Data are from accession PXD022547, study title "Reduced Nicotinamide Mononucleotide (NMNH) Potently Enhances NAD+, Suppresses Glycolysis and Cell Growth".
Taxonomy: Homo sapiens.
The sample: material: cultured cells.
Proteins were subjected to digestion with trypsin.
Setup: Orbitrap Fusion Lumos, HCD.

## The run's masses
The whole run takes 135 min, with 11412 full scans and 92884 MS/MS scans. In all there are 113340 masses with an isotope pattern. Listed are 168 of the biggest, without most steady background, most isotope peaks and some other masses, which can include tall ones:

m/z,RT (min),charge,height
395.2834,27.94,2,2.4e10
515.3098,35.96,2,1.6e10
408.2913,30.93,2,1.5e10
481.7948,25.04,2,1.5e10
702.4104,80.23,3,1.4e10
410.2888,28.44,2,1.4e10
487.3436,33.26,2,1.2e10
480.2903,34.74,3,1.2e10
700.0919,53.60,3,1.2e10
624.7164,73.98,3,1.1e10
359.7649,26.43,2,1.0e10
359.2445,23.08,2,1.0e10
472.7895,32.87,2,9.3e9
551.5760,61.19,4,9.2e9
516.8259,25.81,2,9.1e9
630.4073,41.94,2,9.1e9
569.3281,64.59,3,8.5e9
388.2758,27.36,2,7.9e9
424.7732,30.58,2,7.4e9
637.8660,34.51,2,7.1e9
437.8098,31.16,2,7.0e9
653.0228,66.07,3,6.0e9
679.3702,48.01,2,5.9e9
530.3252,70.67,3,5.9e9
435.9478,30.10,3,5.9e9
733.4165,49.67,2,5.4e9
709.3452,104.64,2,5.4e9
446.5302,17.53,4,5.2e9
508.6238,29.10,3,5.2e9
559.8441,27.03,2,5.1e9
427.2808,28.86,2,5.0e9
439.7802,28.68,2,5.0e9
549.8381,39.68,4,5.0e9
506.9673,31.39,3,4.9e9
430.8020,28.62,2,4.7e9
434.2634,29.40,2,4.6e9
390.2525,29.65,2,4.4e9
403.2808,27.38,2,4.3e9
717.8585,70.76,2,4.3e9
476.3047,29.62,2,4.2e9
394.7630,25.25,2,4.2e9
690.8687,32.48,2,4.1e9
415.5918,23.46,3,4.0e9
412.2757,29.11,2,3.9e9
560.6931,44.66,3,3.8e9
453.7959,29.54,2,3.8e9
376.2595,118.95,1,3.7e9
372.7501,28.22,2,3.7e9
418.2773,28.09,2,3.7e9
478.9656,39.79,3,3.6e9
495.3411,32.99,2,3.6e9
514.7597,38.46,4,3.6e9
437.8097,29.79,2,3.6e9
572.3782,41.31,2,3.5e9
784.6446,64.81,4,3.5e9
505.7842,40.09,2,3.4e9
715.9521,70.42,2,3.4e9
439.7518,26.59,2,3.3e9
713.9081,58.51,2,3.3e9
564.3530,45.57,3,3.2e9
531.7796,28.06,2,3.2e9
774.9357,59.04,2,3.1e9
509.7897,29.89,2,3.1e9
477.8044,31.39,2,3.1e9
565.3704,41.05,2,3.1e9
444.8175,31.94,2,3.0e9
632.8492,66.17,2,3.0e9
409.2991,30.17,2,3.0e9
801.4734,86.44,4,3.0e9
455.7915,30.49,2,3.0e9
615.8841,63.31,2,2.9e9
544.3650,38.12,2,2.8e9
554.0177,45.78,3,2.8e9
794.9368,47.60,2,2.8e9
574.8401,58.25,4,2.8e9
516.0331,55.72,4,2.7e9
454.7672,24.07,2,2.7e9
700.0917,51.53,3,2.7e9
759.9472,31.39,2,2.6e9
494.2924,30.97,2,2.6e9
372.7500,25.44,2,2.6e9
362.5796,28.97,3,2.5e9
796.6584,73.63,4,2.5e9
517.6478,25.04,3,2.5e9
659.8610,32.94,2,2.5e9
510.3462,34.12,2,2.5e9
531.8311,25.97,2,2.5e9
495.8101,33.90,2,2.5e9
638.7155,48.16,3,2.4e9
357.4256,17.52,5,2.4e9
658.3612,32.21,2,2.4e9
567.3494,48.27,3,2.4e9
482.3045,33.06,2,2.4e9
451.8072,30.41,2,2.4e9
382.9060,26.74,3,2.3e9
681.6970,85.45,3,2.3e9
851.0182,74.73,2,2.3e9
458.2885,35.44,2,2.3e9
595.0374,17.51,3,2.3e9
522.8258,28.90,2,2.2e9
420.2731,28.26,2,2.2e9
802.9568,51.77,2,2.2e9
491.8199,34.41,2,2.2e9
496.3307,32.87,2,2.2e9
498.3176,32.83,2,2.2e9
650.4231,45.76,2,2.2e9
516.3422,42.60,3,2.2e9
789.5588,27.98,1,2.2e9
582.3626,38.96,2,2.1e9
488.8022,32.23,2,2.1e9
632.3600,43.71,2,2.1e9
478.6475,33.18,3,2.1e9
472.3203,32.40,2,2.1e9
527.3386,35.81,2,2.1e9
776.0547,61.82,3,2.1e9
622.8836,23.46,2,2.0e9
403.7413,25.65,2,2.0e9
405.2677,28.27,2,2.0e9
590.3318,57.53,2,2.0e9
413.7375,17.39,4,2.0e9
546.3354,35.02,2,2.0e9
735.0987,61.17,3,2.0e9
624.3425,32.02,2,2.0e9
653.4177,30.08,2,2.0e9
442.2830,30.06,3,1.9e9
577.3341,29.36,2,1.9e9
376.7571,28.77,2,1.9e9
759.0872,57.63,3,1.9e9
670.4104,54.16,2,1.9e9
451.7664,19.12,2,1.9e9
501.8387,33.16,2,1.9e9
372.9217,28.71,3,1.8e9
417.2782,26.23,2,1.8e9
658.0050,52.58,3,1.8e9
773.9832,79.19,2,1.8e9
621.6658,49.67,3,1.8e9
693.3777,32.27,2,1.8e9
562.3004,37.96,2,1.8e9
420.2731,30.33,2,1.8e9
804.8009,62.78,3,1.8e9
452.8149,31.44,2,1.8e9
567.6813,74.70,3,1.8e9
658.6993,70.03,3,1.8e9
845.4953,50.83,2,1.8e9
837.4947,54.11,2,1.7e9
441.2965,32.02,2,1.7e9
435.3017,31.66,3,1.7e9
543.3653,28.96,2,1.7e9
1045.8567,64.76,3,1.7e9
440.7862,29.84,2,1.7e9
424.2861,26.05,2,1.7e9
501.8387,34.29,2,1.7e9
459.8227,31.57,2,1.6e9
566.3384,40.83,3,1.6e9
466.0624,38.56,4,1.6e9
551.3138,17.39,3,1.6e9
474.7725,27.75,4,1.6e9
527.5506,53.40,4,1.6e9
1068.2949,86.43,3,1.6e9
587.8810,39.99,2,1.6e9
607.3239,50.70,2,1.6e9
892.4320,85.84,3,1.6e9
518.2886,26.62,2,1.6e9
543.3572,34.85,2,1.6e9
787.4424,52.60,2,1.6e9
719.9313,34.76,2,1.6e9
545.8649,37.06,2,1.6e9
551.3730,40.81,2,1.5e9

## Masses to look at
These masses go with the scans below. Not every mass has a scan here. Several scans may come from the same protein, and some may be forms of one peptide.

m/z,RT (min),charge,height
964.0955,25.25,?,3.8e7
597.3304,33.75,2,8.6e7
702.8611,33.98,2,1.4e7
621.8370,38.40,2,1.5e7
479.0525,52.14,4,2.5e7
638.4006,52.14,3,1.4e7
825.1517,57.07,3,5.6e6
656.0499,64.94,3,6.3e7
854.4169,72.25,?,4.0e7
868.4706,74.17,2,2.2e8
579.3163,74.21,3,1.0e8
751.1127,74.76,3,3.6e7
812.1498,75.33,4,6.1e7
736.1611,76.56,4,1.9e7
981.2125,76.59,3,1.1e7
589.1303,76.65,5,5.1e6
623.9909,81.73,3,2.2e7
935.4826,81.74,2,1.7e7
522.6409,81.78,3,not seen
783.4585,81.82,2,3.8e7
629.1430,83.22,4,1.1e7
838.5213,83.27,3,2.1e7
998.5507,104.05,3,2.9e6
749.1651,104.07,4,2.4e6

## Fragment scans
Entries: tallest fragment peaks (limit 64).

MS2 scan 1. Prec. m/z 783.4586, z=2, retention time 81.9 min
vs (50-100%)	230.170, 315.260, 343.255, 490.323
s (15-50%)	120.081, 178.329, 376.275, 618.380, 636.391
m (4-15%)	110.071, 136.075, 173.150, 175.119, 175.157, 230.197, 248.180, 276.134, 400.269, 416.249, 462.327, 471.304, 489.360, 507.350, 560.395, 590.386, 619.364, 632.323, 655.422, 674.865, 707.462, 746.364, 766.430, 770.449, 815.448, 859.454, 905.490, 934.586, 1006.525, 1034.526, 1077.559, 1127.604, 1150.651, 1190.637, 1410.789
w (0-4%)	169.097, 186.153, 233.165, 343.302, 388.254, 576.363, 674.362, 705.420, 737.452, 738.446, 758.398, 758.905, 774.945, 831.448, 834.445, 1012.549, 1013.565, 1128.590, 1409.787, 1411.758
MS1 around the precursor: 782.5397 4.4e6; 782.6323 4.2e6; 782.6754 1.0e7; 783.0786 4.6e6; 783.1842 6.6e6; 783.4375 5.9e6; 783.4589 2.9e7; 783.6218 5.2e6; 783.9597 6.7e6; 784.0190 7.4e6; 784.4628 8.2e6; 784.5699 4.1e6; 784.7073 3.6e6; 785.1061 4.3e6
Match: (+229.16)-WTDNIFAIK(+229.16) - 0.99
Matched peaks:
376.275 → y1
489.360 → y2
560.395 → y3
707.462 → y4
934.586 → y6
1150.651 → y8
416.249 → b1
632.323 → b3
746.364 → b4
859.454 → b5
1006.525 → b6
1077.559 → b7
1190.637 → b8
388.254 → a1
774.945 → parent-NH3²⁺
120.081 → immonium F
230.170 → cleaved tag

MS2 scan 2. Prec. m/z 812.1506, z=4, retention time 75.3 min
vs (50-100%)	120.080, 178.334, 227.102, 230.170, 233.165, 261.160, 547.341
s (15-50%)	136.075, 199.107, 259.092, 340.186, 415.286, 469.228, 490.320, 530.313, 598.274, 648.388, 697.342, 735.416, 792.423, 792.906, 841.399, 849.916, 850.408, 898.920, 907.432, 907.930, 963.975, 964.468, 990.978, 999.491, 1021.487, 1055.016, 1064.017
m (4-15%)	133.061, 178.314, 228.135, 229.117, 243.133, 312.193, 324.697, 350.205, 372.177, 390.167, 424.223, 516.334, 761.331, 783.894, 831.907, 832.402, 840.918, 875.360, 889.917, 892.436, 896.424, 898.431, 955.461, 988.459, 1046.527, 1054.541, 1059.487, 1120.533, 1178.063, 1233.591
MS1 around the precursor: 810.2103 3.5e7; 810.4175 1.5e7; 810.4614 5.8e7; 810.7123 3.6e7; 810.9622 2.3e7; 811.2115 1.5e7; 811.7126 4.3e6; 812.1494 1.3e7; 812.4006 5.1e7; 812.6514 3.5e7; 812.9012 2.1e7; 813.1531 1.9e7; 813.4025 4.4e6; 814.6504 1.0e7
Match: IFYPEIEEVQALDDTERGSGGFGSTGK(+229.16)N - 0.90
Matched peaks:
133.061 → y1
490.320 → y2
547.341 → y3
648.388 → y4
324.697 → y4²⁺
735.416 → y5
849.916 → y15²⁺
907.432 → y16²⁺
963.975 → y17²⁺
999.491 → y18²⁺
261.160 → b2
424.223 → b3
1021.487 → b8
530.313 → y3-NH3
783.894 → y14-NH3²⁺
840.918 → y15-H2O²⁺
841.399 → y15-NH3²⁺
898.431 → y16-H2O²⁺
898.920 → y16-NH3²⁺
955.461 → y17-NH3²⁺
990.978 → y18-NH3²⁺
1055.016 → y19-NH3²⁺
1233.591 → y22-NH3²⁺
233.165 → a2
199.107 → PE-CO internal
227.102 → PE internal
228.135 → VQ internal
229.117 → EV internal
243.133 → EI internal
259.092 → EE internal
340.186 → PEI internal
372.177 → EIE internal
390.167 → YPE internal
415.286 → GK(+229.16) internal
469.228 → PEIE internal
516.334 → TGK(+229.16) internal
598.274 → PEIEE internal
697.342 → PEIEEV internal
120.080 → immonium F
136.075 → immonium Y
230.170 → cleaved tag
907.930 → y16²⁺ iso1
964.468 → y17²⁺ iso1

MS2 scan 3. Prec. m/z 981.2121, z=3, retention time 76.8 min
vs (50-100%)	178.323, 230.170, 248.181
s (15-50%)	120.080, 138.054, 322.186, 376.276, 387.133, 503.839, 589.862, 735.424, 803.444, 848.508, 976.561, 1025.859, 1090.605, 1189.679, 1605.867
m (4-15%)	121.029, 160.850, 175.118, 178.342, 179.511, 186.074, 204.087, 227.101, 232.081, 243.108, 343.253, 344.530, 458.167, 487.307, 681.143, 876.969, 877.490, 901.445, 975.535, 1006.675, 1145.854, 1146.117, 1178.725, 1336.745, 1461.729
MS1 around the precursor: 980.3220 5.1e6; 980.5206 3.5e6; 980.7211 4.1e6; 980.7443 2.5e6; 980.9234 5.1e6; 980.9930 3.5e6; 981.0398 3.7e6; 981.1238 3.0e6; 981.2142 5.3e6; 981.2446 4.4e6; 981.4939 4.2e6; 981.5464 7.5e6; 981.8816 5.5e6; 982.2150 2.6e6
Match: (+229.16)-IGSFTIQNVFPQSDGDSSK(+229.16)VK(+229.16) - 0.99
Matched peaks:
376.276 → y1
1006.675 → y5
503.839 → y5²⁺
1178.725 → y7
589.862 → y7²⁺
1605.867 → y11
803.444 → y11²⁺
876.969 → y12²⁺
343.253 → b1
487.307 → b3
735.424 → b5
848.508 → b6
976.561 → b7
1090.605 → b8
1189.679 → b9
1336.745 → b10
1146.117 → y17-NH3²⁺
975.535 → parent-NH3³⁺
243.108 → QN internal
120.080 → immonium F
230.170 → cleaved tag

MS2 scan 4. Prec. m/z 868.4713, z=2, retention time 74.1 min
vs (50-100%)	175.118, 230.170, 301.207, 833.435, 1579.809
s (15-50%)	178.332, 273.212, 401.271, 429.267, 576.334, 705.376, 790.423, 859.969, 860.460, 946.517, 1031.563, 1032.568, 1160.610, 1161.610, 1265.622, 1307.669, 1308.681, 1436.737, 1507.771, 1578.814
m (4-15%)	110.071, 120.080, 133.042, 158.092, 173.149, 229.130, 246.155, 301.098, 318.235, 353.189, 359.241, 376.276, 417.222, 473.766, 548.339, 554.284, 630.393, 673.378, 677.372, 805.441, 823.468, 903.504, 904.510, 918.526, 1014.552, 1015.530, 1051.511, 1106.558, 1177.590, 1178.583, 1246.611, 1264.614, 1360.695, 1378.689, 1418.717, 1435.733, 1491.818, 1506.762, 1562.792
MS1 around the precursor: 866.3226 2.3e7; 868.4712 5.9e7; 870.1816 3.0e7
Match: (+229.16)-AQFEQLC(+57.02)ASLLAR - 0.99
Matched peaks:
175.118 → y1
246.155 → y2
359.241 → y3
630.393 → y6
790.423 → y7
903.504 → y8
1031.563 → y9
1160.610 → y10
1307.669 → y11
1435.733 → y12
301.207 → b1
429.267 → b2
576.334 → b3
705.376 → b4
833.435 → b5
946.517 → b6
1106.558 → b7
1177.590 → b8
1264.614 → b9
158.092 → y1-NH3
229.130 → y2-NH3
1014.552 → y9-NH3
1418.717 → y12-NH3
1246.611 → b9-H2O
1360.695 → b10-NH3
273.212 → a1
401.271 → a2
548.339 → a3
805.441 → a5
918.526 → a6
859.969 → parent-NH3²⁺
120.080 → immonium F
133.042 → immonium C(cam)
230.170 → cleaved tag
1032.568 → y9 iso1
1161.610 → y10 iso1

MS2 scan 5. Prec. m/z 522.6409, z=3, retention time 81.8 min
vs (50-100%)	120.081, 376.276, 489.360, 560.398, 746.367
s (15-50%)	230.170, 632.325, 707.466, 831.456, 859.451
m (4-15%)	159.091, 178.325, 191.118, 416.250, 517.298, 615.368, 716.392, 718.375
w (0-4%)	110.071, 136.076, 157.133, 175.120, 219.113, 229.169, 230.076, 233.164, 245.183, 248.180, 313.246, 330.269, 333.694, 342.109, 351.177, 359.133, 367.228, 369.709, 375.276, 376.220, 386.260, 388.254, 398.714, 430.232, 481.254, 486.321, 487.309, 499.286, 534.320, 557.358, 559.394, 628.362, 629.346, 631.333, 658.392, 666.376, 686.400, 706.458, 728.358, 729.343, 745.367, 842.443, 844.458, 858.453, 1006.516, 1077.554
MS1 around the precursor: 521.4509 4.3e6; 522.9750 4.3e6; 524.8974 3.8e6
Same neutral mass as scan 1, at another charge and at about the same time. Shared peaks include scan 1's b4, b5, b6, b7, y1, y2, y3 and y4.
Match: (+229.16)-WTDNIFAIK(+229.16) - 0.99
Matched peaks:
376.276 → y1
489.360 → y2
245.183 → y2²⁺
560.398 → y3
707.466 → y4
416.250 → b1
517.298 → b2
632.325 → b3
746.367 → b4
859.451 → b5
1006.516 → b6
1077.554 → b7
499.286 → b2-H2O
728.358 → b4-H2O
729.343 → b4-NH3
388.254 → a1
718.375 → a4
831.456 → a5
191.118 → FA-CO internal
219.113 → FA internal
230.076 → DN internal
120.081 → immonium F
159.091 → immonium W
230.170 → cleaved tag

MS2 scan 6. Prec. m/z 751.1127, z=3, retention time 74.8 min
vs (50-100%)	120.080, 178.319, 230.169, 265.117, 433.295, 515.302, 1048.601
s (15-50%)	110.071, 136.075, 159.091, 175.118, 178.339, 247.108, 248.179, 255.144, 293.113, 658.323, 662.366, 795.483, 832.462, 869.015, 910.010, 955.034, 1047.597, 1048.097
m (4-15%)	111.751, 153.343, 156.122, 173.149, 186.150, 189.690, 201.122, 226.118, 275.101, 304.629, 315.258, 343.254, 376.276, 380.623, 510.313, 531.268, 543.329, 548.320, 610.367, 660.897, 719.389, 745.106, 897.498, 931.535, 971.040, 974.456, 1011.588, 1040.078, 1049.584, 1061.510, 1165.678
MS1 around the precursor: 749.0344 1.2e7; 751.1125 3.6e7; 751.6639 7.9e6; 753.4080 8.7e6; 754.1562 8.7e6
Match: (+229.16)-IGDFGLVTSLK(+229.16)NDGK(+229.16) - 0.99
Matched peaks:
376.276 → y1
433.295 → y2
548.320 → y3
510.313 → y5²⁺
610.367 → y7²⁺
660.897 → y8²⁺
869.015 → y12²⁺
955.034 → y14²⁺
343.254 → b1
515.302 → b3
662.366 → b4
719.389 → b5
832.462 → b6
931.535 → b7
795.483 → b11²⁺
910.010 → b13²⁺
315.258 → a1
745.106 → parent-H2O³⁺
120.080 → immonium F
230.169 → cleaved tag

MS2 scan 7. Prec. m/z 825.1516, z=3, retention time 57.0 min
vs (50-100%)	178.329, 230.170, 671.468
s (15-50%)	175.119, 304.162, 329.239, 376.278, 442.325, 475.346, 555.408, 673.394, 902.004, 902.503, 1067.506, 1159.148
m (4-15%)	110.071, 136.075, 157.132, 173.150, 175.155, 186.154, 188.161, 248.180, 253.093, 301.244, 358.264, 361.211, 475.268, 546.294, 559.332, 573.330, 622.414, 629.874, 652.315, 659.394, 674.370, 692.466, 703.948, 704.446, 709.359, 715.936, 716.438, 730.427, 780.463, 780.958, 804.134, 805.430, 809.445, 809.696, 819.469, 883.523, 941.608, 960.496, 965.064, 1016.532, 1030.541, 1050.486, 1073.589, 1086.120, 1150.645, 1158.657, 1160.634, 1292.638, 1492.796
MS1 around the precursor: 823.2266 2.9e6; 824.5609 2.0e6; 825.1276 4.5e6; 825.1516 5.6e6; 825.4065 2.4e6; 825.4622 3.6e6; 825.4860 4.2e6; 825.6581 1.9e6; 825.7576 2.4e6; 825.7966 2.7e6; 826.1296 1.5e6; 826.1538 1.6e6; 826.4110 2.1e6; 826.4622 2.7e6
Match: (+229.16)-MNAQNK(+229.16)LSLTQDPVVK(+229.16) - 0.99
Matched peaks:
376.278 → y1
475.346 → y2
671.468 → y4
361.211 → b1
546.294 → b3
573.330 → b6²⁺
629.874 → b7²⁺
673.394 → b8²⁺
780.463 → b10²⁺
902.004 → b12²⁺
819.469 → parent-NH3³⁺
230.170 → cleaved tag
780.958 → b10²⁺ iso1
902.503 → b12²⁺ iso1

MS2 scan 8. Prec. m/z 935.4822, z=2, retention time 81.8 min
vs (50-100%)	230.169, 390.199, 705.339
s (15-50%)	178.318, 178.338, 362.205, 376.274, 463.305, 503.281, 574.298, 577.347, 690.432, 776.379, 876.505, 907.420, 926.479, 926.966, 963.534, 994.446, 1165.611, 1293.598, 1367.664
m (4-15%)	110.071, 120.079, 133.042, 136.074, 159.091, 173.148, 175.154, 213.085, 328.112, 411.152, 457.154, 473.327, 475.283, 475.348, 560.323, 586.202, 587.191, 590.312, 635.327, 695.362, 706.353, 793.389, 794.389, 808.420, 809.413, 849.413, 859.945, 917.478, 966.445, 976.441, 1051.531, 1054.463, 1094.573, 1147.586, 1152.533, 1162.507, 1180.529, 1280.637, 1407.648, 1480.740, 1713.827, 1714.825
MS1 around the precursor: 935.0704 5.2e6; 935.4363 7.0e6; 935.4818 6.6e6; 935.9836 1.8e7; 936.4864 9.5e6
Match: (+229.16)-C(+57.02)ISDAMSWLNSK(+229.16) - 0.99
Matched peaks:
376.274 → y1
463.305 → y2
577.347 → y3
690.432 → y4
876.505 → y5
963.534 → y6
1094.573 → y7
1165.611 → y8
1280.637 → y9
1367.664 → y10
1480.740 → y11
390.199 → b1
503.281 → b2
590.312 → b3
705.339 → b4
776.379 → b5
907.420 → b6
994.446 → b7
1180.529 → b8
1293.598 → b9
1407.648 → b10
560.323 → y3-NH3
1147.586 → y8-H2O
574.298 → y8-H2O²⁺
976.441 → b7-H2O
1162.507 → b8-H2O
362.205 → a1
475.283 → a2
966.445 → a7
1152.533 → a8
926.479 → parent-H2O²⁺
926.966 → parent-NH3²⁺
133.042 → immonium C(cam)
159.091 → immonium W
230.169 → cleaved tag

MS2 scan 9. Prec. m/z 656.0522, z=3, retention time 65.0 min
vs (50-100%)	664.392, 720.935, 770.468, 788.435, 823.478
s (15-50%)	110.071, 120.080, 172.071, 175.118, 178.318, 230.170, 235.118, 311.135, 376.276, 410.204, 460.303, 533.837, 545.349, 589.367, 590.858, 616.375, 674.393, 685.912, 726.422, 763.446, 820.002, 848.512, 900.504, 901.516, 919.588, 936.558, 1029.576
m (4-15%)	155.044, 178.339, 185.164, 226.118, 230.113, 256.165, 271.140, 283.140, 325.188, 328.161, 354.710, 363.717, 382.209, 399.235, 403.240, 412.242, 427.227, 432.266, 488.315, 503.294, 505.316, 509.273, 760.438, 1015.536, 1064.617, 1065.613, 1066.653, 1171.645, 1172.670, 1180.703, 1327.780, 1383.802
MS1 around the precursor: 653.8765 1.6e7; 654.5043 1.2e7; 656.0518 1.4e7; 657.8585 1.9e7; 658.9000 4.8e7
Match: GNVGVVLFNFGK(+229.16)EK(+229.16) - 0.99
Matched peaks:
376.276 → y1
505.316 → y2
919.588 → y4
460.303 → y4²⁺
533.837 → y5²⁺
1180.703 → y6
590.858 → y6²⁺
1327.780 → y7
664.392 → y7²⁺
720.935 → y8²⁺
770.468 → y9²⁺
820.002 → y10²⁺
848.512 → y11²⁺
172.071 → b2
271.140 → b3
328.161 → b4
427.227 → b5
155.044 → b2-NH3
311.135 → b4-NH3
410.204 → b5-NH3
509.273 → b6-NH3
399.235 → a5
256.165 → VGV internal
120.080 → immonium F
230.170 → cleaved tag

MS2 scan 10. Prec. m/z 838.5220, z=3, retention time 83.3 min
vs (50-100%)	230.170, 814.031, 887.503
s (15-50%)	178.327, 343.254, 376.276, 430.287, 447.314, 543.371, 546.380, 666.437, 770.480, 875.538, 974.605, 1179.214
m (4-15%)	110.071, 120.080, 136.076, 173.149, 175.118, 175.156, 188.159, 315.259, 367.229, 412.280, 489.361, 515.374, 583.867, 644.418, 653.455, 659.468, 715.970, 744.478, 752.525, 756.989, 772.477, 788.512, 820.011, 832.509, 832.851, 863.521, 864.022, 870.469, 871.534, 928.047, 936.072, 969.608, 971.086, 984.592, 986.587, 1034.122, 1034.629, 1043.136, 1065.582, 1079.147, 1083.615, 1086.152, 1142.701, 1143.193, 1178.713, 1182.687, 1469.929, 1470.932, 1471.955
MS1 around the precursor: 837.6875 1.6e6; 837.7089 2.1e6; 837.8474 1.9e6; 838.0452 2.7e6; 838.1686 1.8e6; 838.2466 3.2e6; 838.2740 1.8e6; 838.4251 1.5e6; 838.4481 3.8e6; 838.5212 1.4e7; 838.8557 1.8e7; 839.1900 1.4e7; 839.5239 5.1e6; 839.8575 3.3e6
Match: (+229.16)-LSLTQDPVVK(+229.16)VSEIVAK(+229.16) - 0.99
Matched peaks:
376.276 → y1
447.314 → y2
546.380 → y3
659.468 → y4
788.512 → y5
875.538 → y6
974.605 → y7
666.437 → y8²⁺
715.970 → y9²⁺
814.031 → y11²⁺
871.534 → y12²⁺
1086.152 → y16²⁺
343.254 → b1
430.287 → b2
543.371 → b3
644.418 → b4
772.477 → b5
887.503 → b6
1083.615 → b8
1182.687 → b9
770.480 → b10²⁺
820.011 → b11²⁺
863.521 → b12²⁺
928.047 → b13²⁺
984.592 → b14²⁺
1034.122 → b15²⁺
756.989 → y10-NH3²⁺
412.280 → b2-H2O
870.469 → b6-NH3
315.259 → a1
515.374 → a3
744.478 → a5
832.509 → parent-H2O³⁺
832.851 → parent-NH3³⁺
653.455 → PVVK(+229.16) internal
752.525 → PVVK(+229.16)V internal
230.170 → cleaved tag
864.022 → b12²⁺ iso1
1034.629 → b15²⁺ iso1

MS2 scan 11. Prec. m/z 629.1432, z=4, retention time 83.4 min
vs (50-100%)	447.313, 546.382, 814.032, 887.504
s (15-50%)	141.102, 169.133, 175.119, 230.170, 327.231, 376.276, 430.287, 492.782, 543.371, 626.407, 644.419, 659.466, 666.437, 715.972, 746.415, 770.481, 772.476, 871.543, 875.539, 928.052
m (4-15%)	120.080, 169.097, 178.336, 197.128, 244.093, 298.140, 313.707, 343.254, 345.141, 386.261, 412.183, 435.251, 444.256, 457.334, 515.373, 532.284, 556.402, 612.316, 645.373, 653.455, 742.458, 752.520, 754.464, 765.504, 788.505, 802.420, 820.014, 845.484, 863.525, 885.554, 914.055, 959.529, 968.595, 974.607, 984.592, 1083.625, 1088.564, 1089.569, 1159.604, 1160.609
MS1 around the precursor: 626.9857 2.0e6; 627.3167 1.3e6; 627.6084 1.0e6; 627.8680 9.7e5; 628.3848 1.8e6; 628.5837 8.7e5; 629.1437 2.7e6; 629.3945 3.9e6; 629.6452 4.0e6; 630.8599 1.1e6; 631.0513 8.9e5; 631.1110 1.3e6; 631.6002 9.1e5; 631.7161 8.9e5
Same neutral mass as scan 10, at another charge and at about the same time. Shared peaks include scan 10's y4, y5, y6, y7, y8²⁺, y9²⁺, y11²⁺ and y12²⁺.
Match: (+229.16)-LSLTQDPVVK(+229.16)VSEIVAK(+229.16) - 0.99
Matched peaks:
376.276 → y1
447.313 → y2
546.382 → y3
659.466 → y4
788.505 → y5
875.539 → y6
974.607 → y7
666.437 → y8²⁺
715.972 → y9²⁺
765.504 → y10²⁺
814.032 → y11²⁺
871.543 → y12²⁺
343.254 → b1
430.287 → b2
543.371 → b3
644.419 → b4
772.476 → b5
887.504 → b6
1083.625 → b8
770.481 → b10²⁺
820.014 → b11²⁺
863.525 → b12²⁺
928.052 → b13²⁺
984.592 → b14²⁺
626.407 → b4-H2O
754.464 → b5-H2O
515.373 → a3
169.133 → PV-CO internal
197.128 → PV internal
244.093 → QD internal
345.141 → TQD internal
457.334 → VK(+229.16) internal
556.402 → VVK(+229.16) internal
653.455 → PVVK(+229.16) internal
752.520 → PVVK(+229.16)V internal
230.170 → cleaved tag

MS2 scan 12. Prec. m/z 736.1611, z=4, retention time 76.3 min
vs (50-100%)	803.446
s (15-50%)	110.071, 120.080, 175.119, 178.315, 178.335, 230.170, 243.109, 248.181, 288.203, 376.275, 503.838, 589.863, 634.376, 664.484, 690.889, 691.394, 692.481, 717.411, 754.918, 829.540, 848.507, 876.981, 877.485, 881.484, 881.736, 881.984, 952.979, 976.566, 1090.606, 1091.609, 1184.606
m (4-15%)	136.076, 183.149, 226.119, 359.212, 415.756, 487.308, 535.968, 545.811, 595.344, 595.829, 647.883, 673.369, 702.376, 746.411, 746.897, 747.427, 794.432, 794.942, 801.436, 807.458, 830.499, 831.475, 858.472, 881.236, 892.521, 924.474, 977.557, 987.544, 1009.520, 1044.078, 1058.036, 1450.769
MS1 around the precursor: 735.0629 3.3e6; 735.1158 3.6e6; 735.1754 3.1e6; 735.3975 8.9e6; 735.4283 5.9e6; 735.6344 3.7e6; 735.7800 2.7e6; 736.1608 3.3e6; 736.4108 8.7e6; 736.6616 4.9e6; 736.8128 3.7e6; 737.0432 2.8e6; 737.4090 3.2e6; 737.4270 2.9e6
The same neutral mass as scan 3, at another charge and at about the same time. Shared peaks include scan 3's b6, b7, b8, y1, y5²⁺, y7²⁺, y11²⁺ and y12²⁺.
Match: (+229.16)-IGSFTIQNVFPQSDGDSSK(+229.16)VK(+229.16) - 0.99
Matched peaks:
376.275 → y1
503.838 → y5²⁺
589.863 → y7²⁺
690.889 → y9²⁺
754.918 → y10²⁺
803.446 → y11²⁺
535.968 → y11³⁺
876.981 → y12²⁺
487.308 → b3
634.376 → b4
848.507 → b6
976.566 → b7
1090.606 → b8
746.411 → y10-NH3²⁺
794.432 → y11-H2O²⁺
717.411 → b5-H2O
830.499 → b6-H2O
120.080 → immonium F
230.170 → cleaved tag
691.394 → y9²⁺ iso1
877.485 → y12²⁺ iso1
1091.609 → b8 iso1

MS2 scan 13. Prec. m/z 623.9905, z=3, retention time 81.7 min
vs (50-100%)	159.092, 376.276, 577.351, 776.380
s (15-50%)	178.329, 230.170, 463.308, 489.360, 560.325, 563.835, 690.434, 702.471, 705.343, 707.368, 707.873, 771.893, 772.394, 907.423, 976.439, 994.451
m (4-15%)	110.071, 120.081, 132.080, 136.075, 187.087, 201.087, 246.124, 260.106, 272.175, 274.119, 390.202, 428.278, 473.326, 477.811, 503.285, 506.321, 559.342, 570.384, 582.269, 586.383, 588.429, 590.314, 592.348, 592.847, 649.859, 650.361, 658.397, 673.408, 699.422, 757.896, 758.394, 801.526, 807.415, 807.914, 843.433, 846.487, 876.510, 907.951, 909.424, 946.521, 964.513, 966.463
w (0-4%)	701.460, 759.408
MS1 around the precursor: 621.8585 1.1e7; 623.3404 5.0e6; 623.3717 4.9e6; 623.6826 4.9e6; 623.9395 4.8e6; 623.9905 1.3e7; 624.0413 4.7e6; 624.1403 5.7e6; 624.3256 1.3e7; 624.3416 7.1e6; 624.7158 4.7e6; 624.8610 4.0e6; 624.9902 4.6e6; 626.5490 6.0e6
The same neutral mass as scan 8, at another charge and at about the same time. Recurring here: that scan's b5, b6, b7, y1, y2, y3, y4 and y5.
Match: (+229.16)-C(+57.02)ISDAMSWLNSK(+229.16) - 0.99
Matched peaks:
376.276 → y1
463.308 → y2
577.351 → y3
690.434 → y4
876.510 → y5
390.202 → b1
503.285 → b2
590.314 → b3
705.343 → b4
776.380 → b5
907.423 → b6
994.451 → b7
559.342 → y3-H2O
560.325 → y3-NH3
673.408 → y4-NH3
946.521 → y6-NH3
976.439 → b7-H2O
966.463 → a7
246.124 → SW-CO internal
274.119 → SW internal
159.092 → immonium W
230.170 → cleaved tag

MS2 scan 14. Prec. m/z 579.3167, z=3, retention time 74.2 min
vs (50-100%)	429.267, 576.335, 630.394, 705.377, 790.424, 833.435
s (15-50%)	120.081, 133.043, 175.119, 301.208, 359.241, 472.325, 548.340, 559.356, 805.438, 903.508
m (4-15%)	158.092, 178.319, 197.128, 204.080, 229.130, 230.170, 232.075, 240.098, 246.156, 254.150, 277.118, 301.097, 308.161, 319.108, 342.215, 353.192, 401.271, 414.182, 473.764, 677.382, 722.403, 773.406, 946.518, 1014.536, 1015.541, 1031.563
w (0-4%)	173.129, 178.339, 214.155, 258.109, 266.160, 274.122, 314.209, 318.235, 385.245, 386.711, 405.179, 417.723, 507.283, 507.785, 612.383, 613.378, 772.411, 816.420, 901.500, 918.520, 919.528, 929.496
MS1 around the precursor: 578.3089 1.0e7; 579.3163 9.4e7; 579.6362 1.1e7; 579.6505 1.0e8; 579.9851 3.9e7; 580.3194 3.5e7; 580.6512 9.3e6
The same neutral mass as scan 4, in a different charge state and at about the same time. The peaks in common include scan 4's b6, y1, y2, y3, y6, y7, y8 and y9.
Match: (+229.16)-AQFEQLC(+57.02)ASLLAR - 0.99
Matched peaks:
175.119 → y1
246.156 → y2
359.241 → y3
472.325 → y4
559.356 → y5
630.394 → y6
790.424 → y7
903.508 → y8
1031.563 → y9
301.208 → b1
429.267 → b2
576.335 → b3
705.377 → b4
833.435 → b5
946.518 → b6
158.092 → y1-NH3
229.130 → y2-NH3
342.215 → y3-NH3
612.383 → y6-H2O
772.411 → y7-H2O
386.711 → y7-H2O²⁺
1014.536 → y9-NH3
507.283 → y9-H2O²⁺
929.496 → b6-NH3
401.271 → a2
548.340 → a3
677.382 → a4
805.438 → a5
918.520 → a6
204.080 → C(+57.02)A-CO internal
232.075 → C(+57.02)A internal
240.098 → EQ-H2O internal
258.109 → EQ internal
274.122 → LC(+57.02) internal
277.118 → FE internal
301.097 → C(+57.02)AS-H2O internal
314.209 → SLL internal
319.108 → C(+57.02)AS internal
385.245 → ASLL internal
405.179 → QFE internal
120.081 → immonium F
133.043 → immonium C(cam)
230.170 → cleaved tag
507.785 → y9-H2O²⁺ iso1
919.528 → a6 iso1

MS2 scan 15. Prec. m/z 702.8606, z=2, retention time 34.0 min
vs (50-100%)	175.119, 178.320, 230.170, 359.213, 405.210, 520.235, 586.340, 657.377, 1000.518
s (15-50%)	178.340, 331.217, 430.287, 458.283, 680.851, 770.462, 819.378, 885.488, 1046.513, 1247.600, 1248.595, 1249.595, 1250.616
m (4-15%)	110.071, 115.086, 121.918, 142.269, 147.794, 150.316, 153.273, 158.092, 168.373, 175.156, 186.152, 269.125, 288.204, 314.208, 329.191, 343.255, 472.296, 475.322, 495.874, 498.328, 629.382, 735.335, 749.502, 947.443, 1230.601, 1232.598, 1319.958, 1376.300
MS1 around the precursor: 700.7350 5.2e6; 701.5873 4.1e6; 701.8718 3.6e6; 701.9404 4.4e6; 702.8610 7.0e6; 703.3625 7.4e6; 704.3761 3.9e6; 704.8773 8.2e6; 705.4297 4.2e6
Match: (+229.16)-EVQALDDTER - 0.99
Matched peaks:
175.119 → y1
405.210 → y3
520.235 → y4
819.378 → y7
947.443 → y8
1046.513 → y9
359.213 → b1
458.283 → b2
586.340 → b3
657.377 → b4
770.462 → b5
885.488 → b6
1000.518 → b7
1230.601 → b9
158.092 → y1-NH3
331.217 → a1
430.287 → a2
629.382 → a4
230.170 → cleaved tag

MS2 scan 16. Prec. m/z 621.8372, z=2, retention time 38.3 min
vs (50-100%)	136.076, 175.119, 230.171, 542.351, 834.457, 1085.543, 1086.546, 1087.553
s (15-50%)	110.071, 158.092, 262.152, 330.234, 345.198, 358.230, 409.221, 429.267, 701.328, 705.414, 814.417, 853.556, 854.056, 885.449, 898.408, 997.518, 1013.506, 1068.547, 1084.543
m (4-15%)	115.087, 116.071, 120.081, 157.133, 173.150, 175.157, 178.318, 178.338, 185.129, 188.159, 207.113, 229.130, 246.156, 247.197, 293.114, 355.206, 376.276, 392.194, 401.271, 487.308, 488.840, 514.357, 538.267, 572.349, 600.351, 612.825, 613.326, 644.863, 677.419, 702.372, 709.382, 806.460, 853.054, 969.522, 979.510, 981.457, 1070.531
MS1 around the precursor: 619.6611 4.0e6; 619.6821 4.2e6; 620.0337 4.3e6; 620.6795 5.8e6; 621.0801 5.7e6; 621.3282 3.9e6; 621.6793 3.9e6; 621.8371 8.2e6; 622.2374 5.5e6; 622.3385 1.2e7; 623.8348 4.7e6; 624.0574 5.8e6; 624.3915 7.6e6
Match: (+229.16)-QALYEYAR - 0.99
Matched peaks:
175.119 → y1
246.156 → y2
409.221 → y3
538.267 → y4
701.328 → y5
814.417 → y6
885.449 → y7
358.230 → b1
429.267 → b2
542.351 → b3
705.414 → b4
834.457 → b5
997.518 → b6
158.092 → y1-NH3
229.130 → y2-NH3
392.194 → y3-NH3
979.510 → b6-H2O
330.234 → a1
401.271 → a2
514.357 → a3
677.419 → a4
806.460 → a5
969.522 → a6
613.326 → parent-NH3²⁺
157.133 → AL-CO internal
185.129 → AL internal
293.114 → YE internal
136.076 → immonium Y
230.171 → cleaved tag

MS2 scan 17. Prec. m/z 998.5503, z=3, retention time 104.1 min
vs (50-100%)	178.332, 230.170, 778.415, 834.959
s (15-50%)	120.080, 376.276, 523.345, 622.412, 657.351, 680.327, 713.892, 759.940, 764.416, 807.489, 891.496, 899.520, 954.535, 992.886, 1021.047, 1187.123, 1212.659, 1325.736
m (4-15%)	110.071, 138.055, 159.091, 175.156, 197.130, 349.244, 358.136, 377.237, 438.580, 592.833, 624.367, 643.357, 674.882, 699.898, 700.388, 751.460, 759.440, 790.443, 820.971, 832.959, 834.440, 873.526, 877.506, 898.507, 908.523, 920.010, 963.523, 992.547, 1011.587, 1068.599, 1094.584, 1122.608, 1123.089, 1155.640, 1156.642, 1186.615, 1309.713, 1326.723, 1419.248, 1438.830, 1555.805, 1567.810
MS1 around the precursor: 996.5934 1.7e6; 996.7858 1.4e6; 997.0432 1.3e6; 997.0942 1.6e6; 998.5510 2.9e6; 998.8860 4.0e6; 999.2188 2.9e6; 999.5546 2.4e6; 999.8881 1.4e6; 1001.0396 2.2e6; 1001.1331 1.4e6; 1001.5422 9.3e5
Match: (+229.16)-FGMDFK(+229.16)EIELIGSGGFGQVFK(+229.16) - 0.99
Matched peaks:
376.276 → y1
523.345 → y2
622.412 → y3
807.489 → y5
1011.587 → y7
1068.599 → y8
1155.640 → y9
1212.659 → y10
1325.736 → y11
1438.830 → y12
377.237 → b1
680.327 → b4
592.833 → b6²⁺
657.351 → b7²⁺
713.892 → b8²⁺
1555.805 → b9
778.415 → b9²⁺
834.959 → b10²⁺
891.496 → b11²⁺
920.010 → b12²⁺
963.523 → b13²⁺
1122.608 → b17²⁺
1186.615 → b18²⁺
1309.713 → b20²⁺
954.535 → b13-H2O²⁺
349.244 → a1
992.547 → parent-H2O³⁺
992.886 → parent-NH3³⁺
120.080 → immonium F
230.170 → cleaved tag
1156.642 → y9 iso1
1187.123 → b18²⁺ iso1

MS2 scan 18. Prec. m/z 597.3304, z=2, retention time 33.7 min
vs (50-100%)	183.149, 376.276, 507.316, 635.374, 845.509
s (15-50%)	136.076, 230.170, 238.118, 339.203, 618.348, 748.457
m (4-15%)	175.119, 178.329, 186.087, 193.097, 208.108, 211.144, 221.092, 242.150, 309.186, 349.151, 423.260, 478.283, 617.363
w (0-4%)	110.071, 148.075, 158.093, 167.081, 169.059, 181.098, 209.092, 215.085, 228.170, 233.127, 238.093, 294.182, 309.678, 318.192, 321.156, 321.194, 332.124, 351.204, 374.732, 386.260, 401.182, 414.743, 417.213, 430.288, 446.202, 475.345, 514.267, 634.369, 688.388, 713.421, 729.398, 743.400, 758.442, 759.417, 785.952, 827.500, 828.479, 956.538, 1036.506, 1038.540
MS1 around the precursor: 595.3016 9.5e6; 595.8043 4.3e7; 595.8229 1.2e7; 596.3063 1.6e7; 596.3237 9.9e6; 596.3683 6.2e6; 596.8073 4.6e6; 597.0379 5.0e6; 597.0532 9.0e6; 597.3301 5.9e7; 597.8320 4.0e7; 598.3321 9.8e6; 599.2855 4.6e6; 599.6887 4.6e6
Match: YGQPIQMK(+229.16) - 0.99
Matched peaks:
376.276 → y1
507.316 → y2
635.374 → y3
748.457 → y4
374.732 → y4²⁺
845.509 → y5
423.260 → y5²⁺
221.092 → b2
349.151 → b3
446.202 → b4
617.363 → y3-H2O
618.348 → y3-NH3
828.479 → y5-NH3
414.743 → y5-NH3²⁺
956.538 → y6-NH3
332.124 → b3-NH3
193.097 → a2
321.156 → a3
158.093 → GQ-CO internal
183.149 → PI-CO internal
186.087 → GQ internal
211.144 → PI internal
242.150 → IQ internal
339.203 → QPI internal
136.076 → immonium Y
230.170 → cleaved tag

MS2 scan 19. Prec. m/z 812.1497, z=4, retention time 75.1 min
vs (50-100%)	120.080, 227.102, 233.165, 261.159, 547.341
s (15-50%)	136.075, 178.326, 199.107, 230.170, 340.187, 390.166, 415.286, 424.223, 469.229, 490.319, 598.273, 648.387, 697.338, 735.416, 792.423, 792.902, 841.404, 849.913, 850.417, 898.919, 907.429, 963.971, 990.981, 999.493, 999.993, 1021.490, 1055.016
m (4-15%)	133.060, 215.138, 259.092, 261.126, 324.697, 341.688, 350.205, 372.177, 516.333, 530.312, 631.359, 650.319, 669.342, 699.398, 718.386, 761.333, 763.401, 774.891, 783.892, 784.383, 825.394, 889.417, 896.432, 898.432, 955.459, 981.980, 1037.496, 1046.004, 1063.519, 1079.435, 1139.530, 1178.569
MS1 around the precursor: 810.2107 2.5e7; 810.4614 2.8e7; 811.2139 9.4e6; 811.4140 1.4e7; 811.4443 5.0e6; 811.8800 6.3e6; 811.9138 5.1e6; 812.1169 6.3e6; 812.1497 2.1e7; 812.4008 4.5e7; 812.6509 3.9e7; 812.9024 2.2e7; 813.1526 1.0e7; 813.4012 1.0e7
Same precursor as scan 2 and at about the same time. Shared peaks include that scan's y3, y4, y4²⁺, y5, y15²⁺, y16²⁺, y17²⁺ and y18²⁺.
Match: IFYPEIEEVQALDDTERGSGGFGSTGK(+229.16)N - 0.99
Matched peaks:
133.060 → y1
490.319 → y2
547.341 → y3
648.387 → y4
324.697 → y4²⁺
735.416 → y5
849.913 → y15²⁺
907.429 → y16²⁺
963.971 → y17²⁺
999.493 → y18²⁺
1063.519 → y19²⁺
261.159 → b2
424.223 → b3
650.319 → b5
763.401 → b6
1021.490 → b8
530.312 → y3-NH3
631.359 → y4-NH3
718.386 → y5-NH3
783.892 → y14-NH3²⁺
841.404 → y15-NH3²⁺
898.432 → y16-H2O²⁺
898.919 → y16-NH3²⁺
955.459 → y17-NH3²⁺
990.981 → y18-NH3²⁺
233.165 → a2
199.107 → PE-CO internal
227.102 → PE internal
259.092 → EE internal
340.187 → PEI internal
372.177 → EIE internal
390.166 → YPE internal
415.286 → GK(+229.16) internal
469.229 → PEIE internal
516.333 → TGK(+229.16) internal
598.273 → PEIEE internal
697.338 → PEIEEV internal
120.080 → immonium F
136.075 → immonium Y
230.170 → cleaved tag
850.417 → y15²⁺ iso1
999.993 → y18²⁺ iso1

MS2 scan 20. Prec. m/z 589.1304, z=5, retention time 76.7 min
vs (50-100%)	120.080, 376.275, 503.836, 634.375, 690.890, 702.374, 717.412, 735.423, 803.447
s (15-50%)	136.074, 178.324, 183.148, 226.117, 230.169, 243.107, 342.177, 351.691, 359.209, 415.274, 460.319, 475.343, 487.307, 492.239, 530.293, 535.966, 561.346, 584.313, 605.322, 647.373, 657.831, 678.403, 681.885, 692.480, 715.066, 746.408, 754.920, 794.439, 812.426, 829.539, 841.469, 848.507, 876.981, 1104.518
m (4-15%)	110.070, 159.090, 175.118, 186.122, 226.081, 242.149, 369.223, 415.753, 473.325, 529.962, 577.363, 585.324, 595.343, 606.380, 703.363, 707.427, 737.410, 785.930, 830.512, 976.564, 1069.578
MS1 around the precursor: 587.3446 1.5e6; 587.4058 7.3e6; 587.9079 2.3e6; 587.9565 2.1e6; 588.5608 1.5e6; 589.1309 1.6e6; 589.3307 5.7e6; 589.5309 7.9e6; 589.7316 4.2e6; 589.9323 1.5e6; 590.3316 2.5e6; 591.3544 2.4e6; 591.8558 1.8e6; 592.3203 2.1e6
Same neutral mass as scan 12, in a different charge state and at about the same time. The peaks in common include scan 12's b7, y1, y5²⁺, y9²⁺, y10²⁺, y11²⁺, y11³⁺ and y12²⁺.
Match: (+229.16)-IGSFTIQNVFPQSDGDSSK(+229.16)VK(+229.16) - 0.99
Matched peaks:
376.275 → y1
475.343 → y2
460.319 → y4²⁺
503.836 → y5²⁺
561.346 → y6²⁺
647.373 → y8²⁺
690.890 → y9²⁺
754.920 → y10²⁺
803.447 → y11²⁺
535.966 → y11³⁺
876.981 → y12²⁺
487.307 → b3
634.375 → b4
735.423 → b5
848.507 → b6
976.564 → b7
681.885 → y9-H2O²⁺
746.408 → y10-NH3²⁺
794.439 → y11-H2O²⁺
717.412 → b5-H2O
606.380 → a4
707.427 → a5
226.117 → PQ internal
242.149 → IQ internal
243.107 → QN internal
342.177 → QNV internal
120.080 → immonium F
230.169 → cleaved tag

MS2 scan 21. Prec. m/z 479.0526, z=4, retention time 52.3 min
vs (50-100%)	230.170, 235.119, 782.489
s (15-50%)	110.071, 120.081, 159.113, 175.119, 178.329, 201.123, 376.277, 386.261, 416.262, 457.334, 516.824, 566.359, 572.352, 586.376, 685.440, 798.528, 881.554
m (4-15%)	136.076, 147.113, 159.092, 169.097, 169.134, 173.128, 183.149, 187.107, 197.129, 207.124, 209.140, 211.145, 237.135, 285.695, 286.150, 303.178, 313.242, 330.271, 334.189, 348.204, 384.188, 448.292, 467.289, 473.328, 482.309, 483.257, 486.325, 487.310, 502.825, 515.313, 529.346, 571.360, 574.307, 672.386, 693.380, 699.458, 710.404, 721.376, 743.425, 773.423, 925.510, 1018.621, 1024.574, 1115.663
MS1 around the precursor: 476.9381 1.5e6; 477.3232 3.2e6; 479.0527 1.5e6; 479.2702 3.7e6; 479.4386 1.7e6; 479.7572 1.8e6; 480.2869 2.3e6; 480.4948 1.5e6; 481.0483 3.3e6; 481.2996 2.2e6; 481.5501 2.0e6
Match: VK(+229.16)EVLPHVPLGVIQR - 0.99
Matched peaks:
175.119 → y1
303.178 → y2
416.262 → y3
572.352 → y5
782.489 → y7
881.554 → y8
1018.621 → y9
1115.663 → y10
457.334 → b2
586.376 → b3
685.440 → b4
798.528 → b5
448.292 → b6²⁺
516.824 → b7²⁺
566.359 → b8²⁺
286.150 → y2-NH3
169.134 → VP-CO internal
183.149 → LP-CO internal
197.129 → VP internal
207.124 → PH-CO internal
209.140 → HV-CO internal
211.145 → LP internal
235.119 → PH internal
237.135 → HV internal
334.189 → PHV internal
348.204 → LPH internal
487.310 → K(+229.16)E internal
699.458 → K(+229.16)EVL internal
110.071 → immonium H
230.170 → cleaved tag

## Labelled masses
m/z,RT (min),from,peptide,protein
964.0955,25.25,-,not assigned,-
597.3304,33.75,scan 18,YGQPIQMK(+229.16),HSPA4L
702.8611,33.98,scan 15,(+229.16)-EVQALDDTER,DUT
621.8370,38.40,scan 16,(+229.16)-QALYEYAR,AUP1
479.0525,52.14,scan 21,VK(+229.16)EVLPHVPLGVIQR,AUP1
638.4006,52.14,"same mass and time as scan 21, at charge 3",VK(+229.16)EVLPHVPLGVIQR,AUP1
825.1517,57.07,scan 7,(+229.16)-MNAQNK(+229.16)LSLTQDPVVK(+229.16),HSPA4L
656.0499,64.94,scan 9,GNVGVVLFNFGK(+229.16)EK(+229.16),DUT
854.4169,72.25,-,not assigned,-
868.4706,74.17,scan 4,(+229.16)-AQFEQLC(+57.02)ASLLAR,HSPA4L
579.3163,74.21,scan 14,(+229.16)-AQFEQLC(+57.02)ASLLAR,HSPA4L
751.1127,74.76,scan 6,(+229.16)-IGDFGLVTSLK(+229.16)NDGK(+229.16),EIF2AK2
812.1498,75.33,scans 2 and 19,IFYPEIEEVQALDDTERGSGGFGSTGK(+229.16)N,DUT
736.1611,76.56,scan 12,(+229.16)-IGSFTIQNVFPQSDGDSSK(+229.16)VK(+229.16),HSPA4L
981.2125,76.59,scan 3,(+229.16)-IGSFTIQNVFPQSDGDSSK(+229.16)VK(+229.16),HSPA4L
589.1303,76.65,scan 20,(+229.16)-IGSFTIQNVFPQSDGDSSK(+229.16)VK(+229.16),HSPA4L
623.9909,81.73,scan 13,(+229.16)-C(+57.02)ISDAMSWLNSK(+229.16),HSPA4L
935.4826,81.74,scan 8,(+229.16)-C(+57.02)ISDAMSWLNSK(+229.16),HSPA4L
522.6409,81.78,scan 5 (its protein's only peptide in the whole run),(+229.16)-WTDNIFAIK(+229.16),MND1 (rests on one peptide)
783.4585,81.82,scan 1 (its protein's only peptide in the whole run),(+229.16)-WTDNIFAIK(+229.16),MND1 (rests on one peptide)
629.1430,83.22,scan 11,(+229.16)-LSLTQDPVVK(+229.16)VSEIVAK(+229.16),HSPA4L
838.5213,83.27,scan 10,(+229.16)-LSLTQDPVVK(+229.16)VSEIVAK(+229.16),HSPA4L
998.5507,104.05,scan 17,(+229.16)-FGMDFK(+229.16)EIELIGSGGFGQVFK(+229.16),EIF2AK2
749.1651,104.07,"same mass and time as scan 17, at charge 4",(+229.16)-FGMDFK(+229.16)EIELIGSGGFGQVFK(+229.16),EIF2AK2

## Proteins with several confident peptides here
- Scans 2, 9, 15 and 19: 3 peptides of Deoxyuridine 5'-triphosphate nucleotidohydrolase, mitochondrial (DUT, P33316). These scans cover residues 195-208 and 225-252 of its 252 residues.
- Scans 3, 4, 7, 8, 10, 11, 12, 13, 14, 18 and 20: 6 peptides of Heat shock 70 kDa protein 4L (HSPA4L, O95757). These scans cover residues 304-316, 459-479, 684-691 and 740-774 of its 839 residues.
- Scans 6 and 17: 2 peptides of Interferon-induced, double-stranded RNA-activated protein kinase (EIF2AK2, P19525). These scans cover residues 263-283 and 430-444 of its 551 residues.
- Scans 16 and 21: 2 peptides of Lipid droplet-regulating VLDL assembly factor AUP1 (AUP1, Q9Y679). These scans cover residues 304-318 and 391-398 of its 410 residues.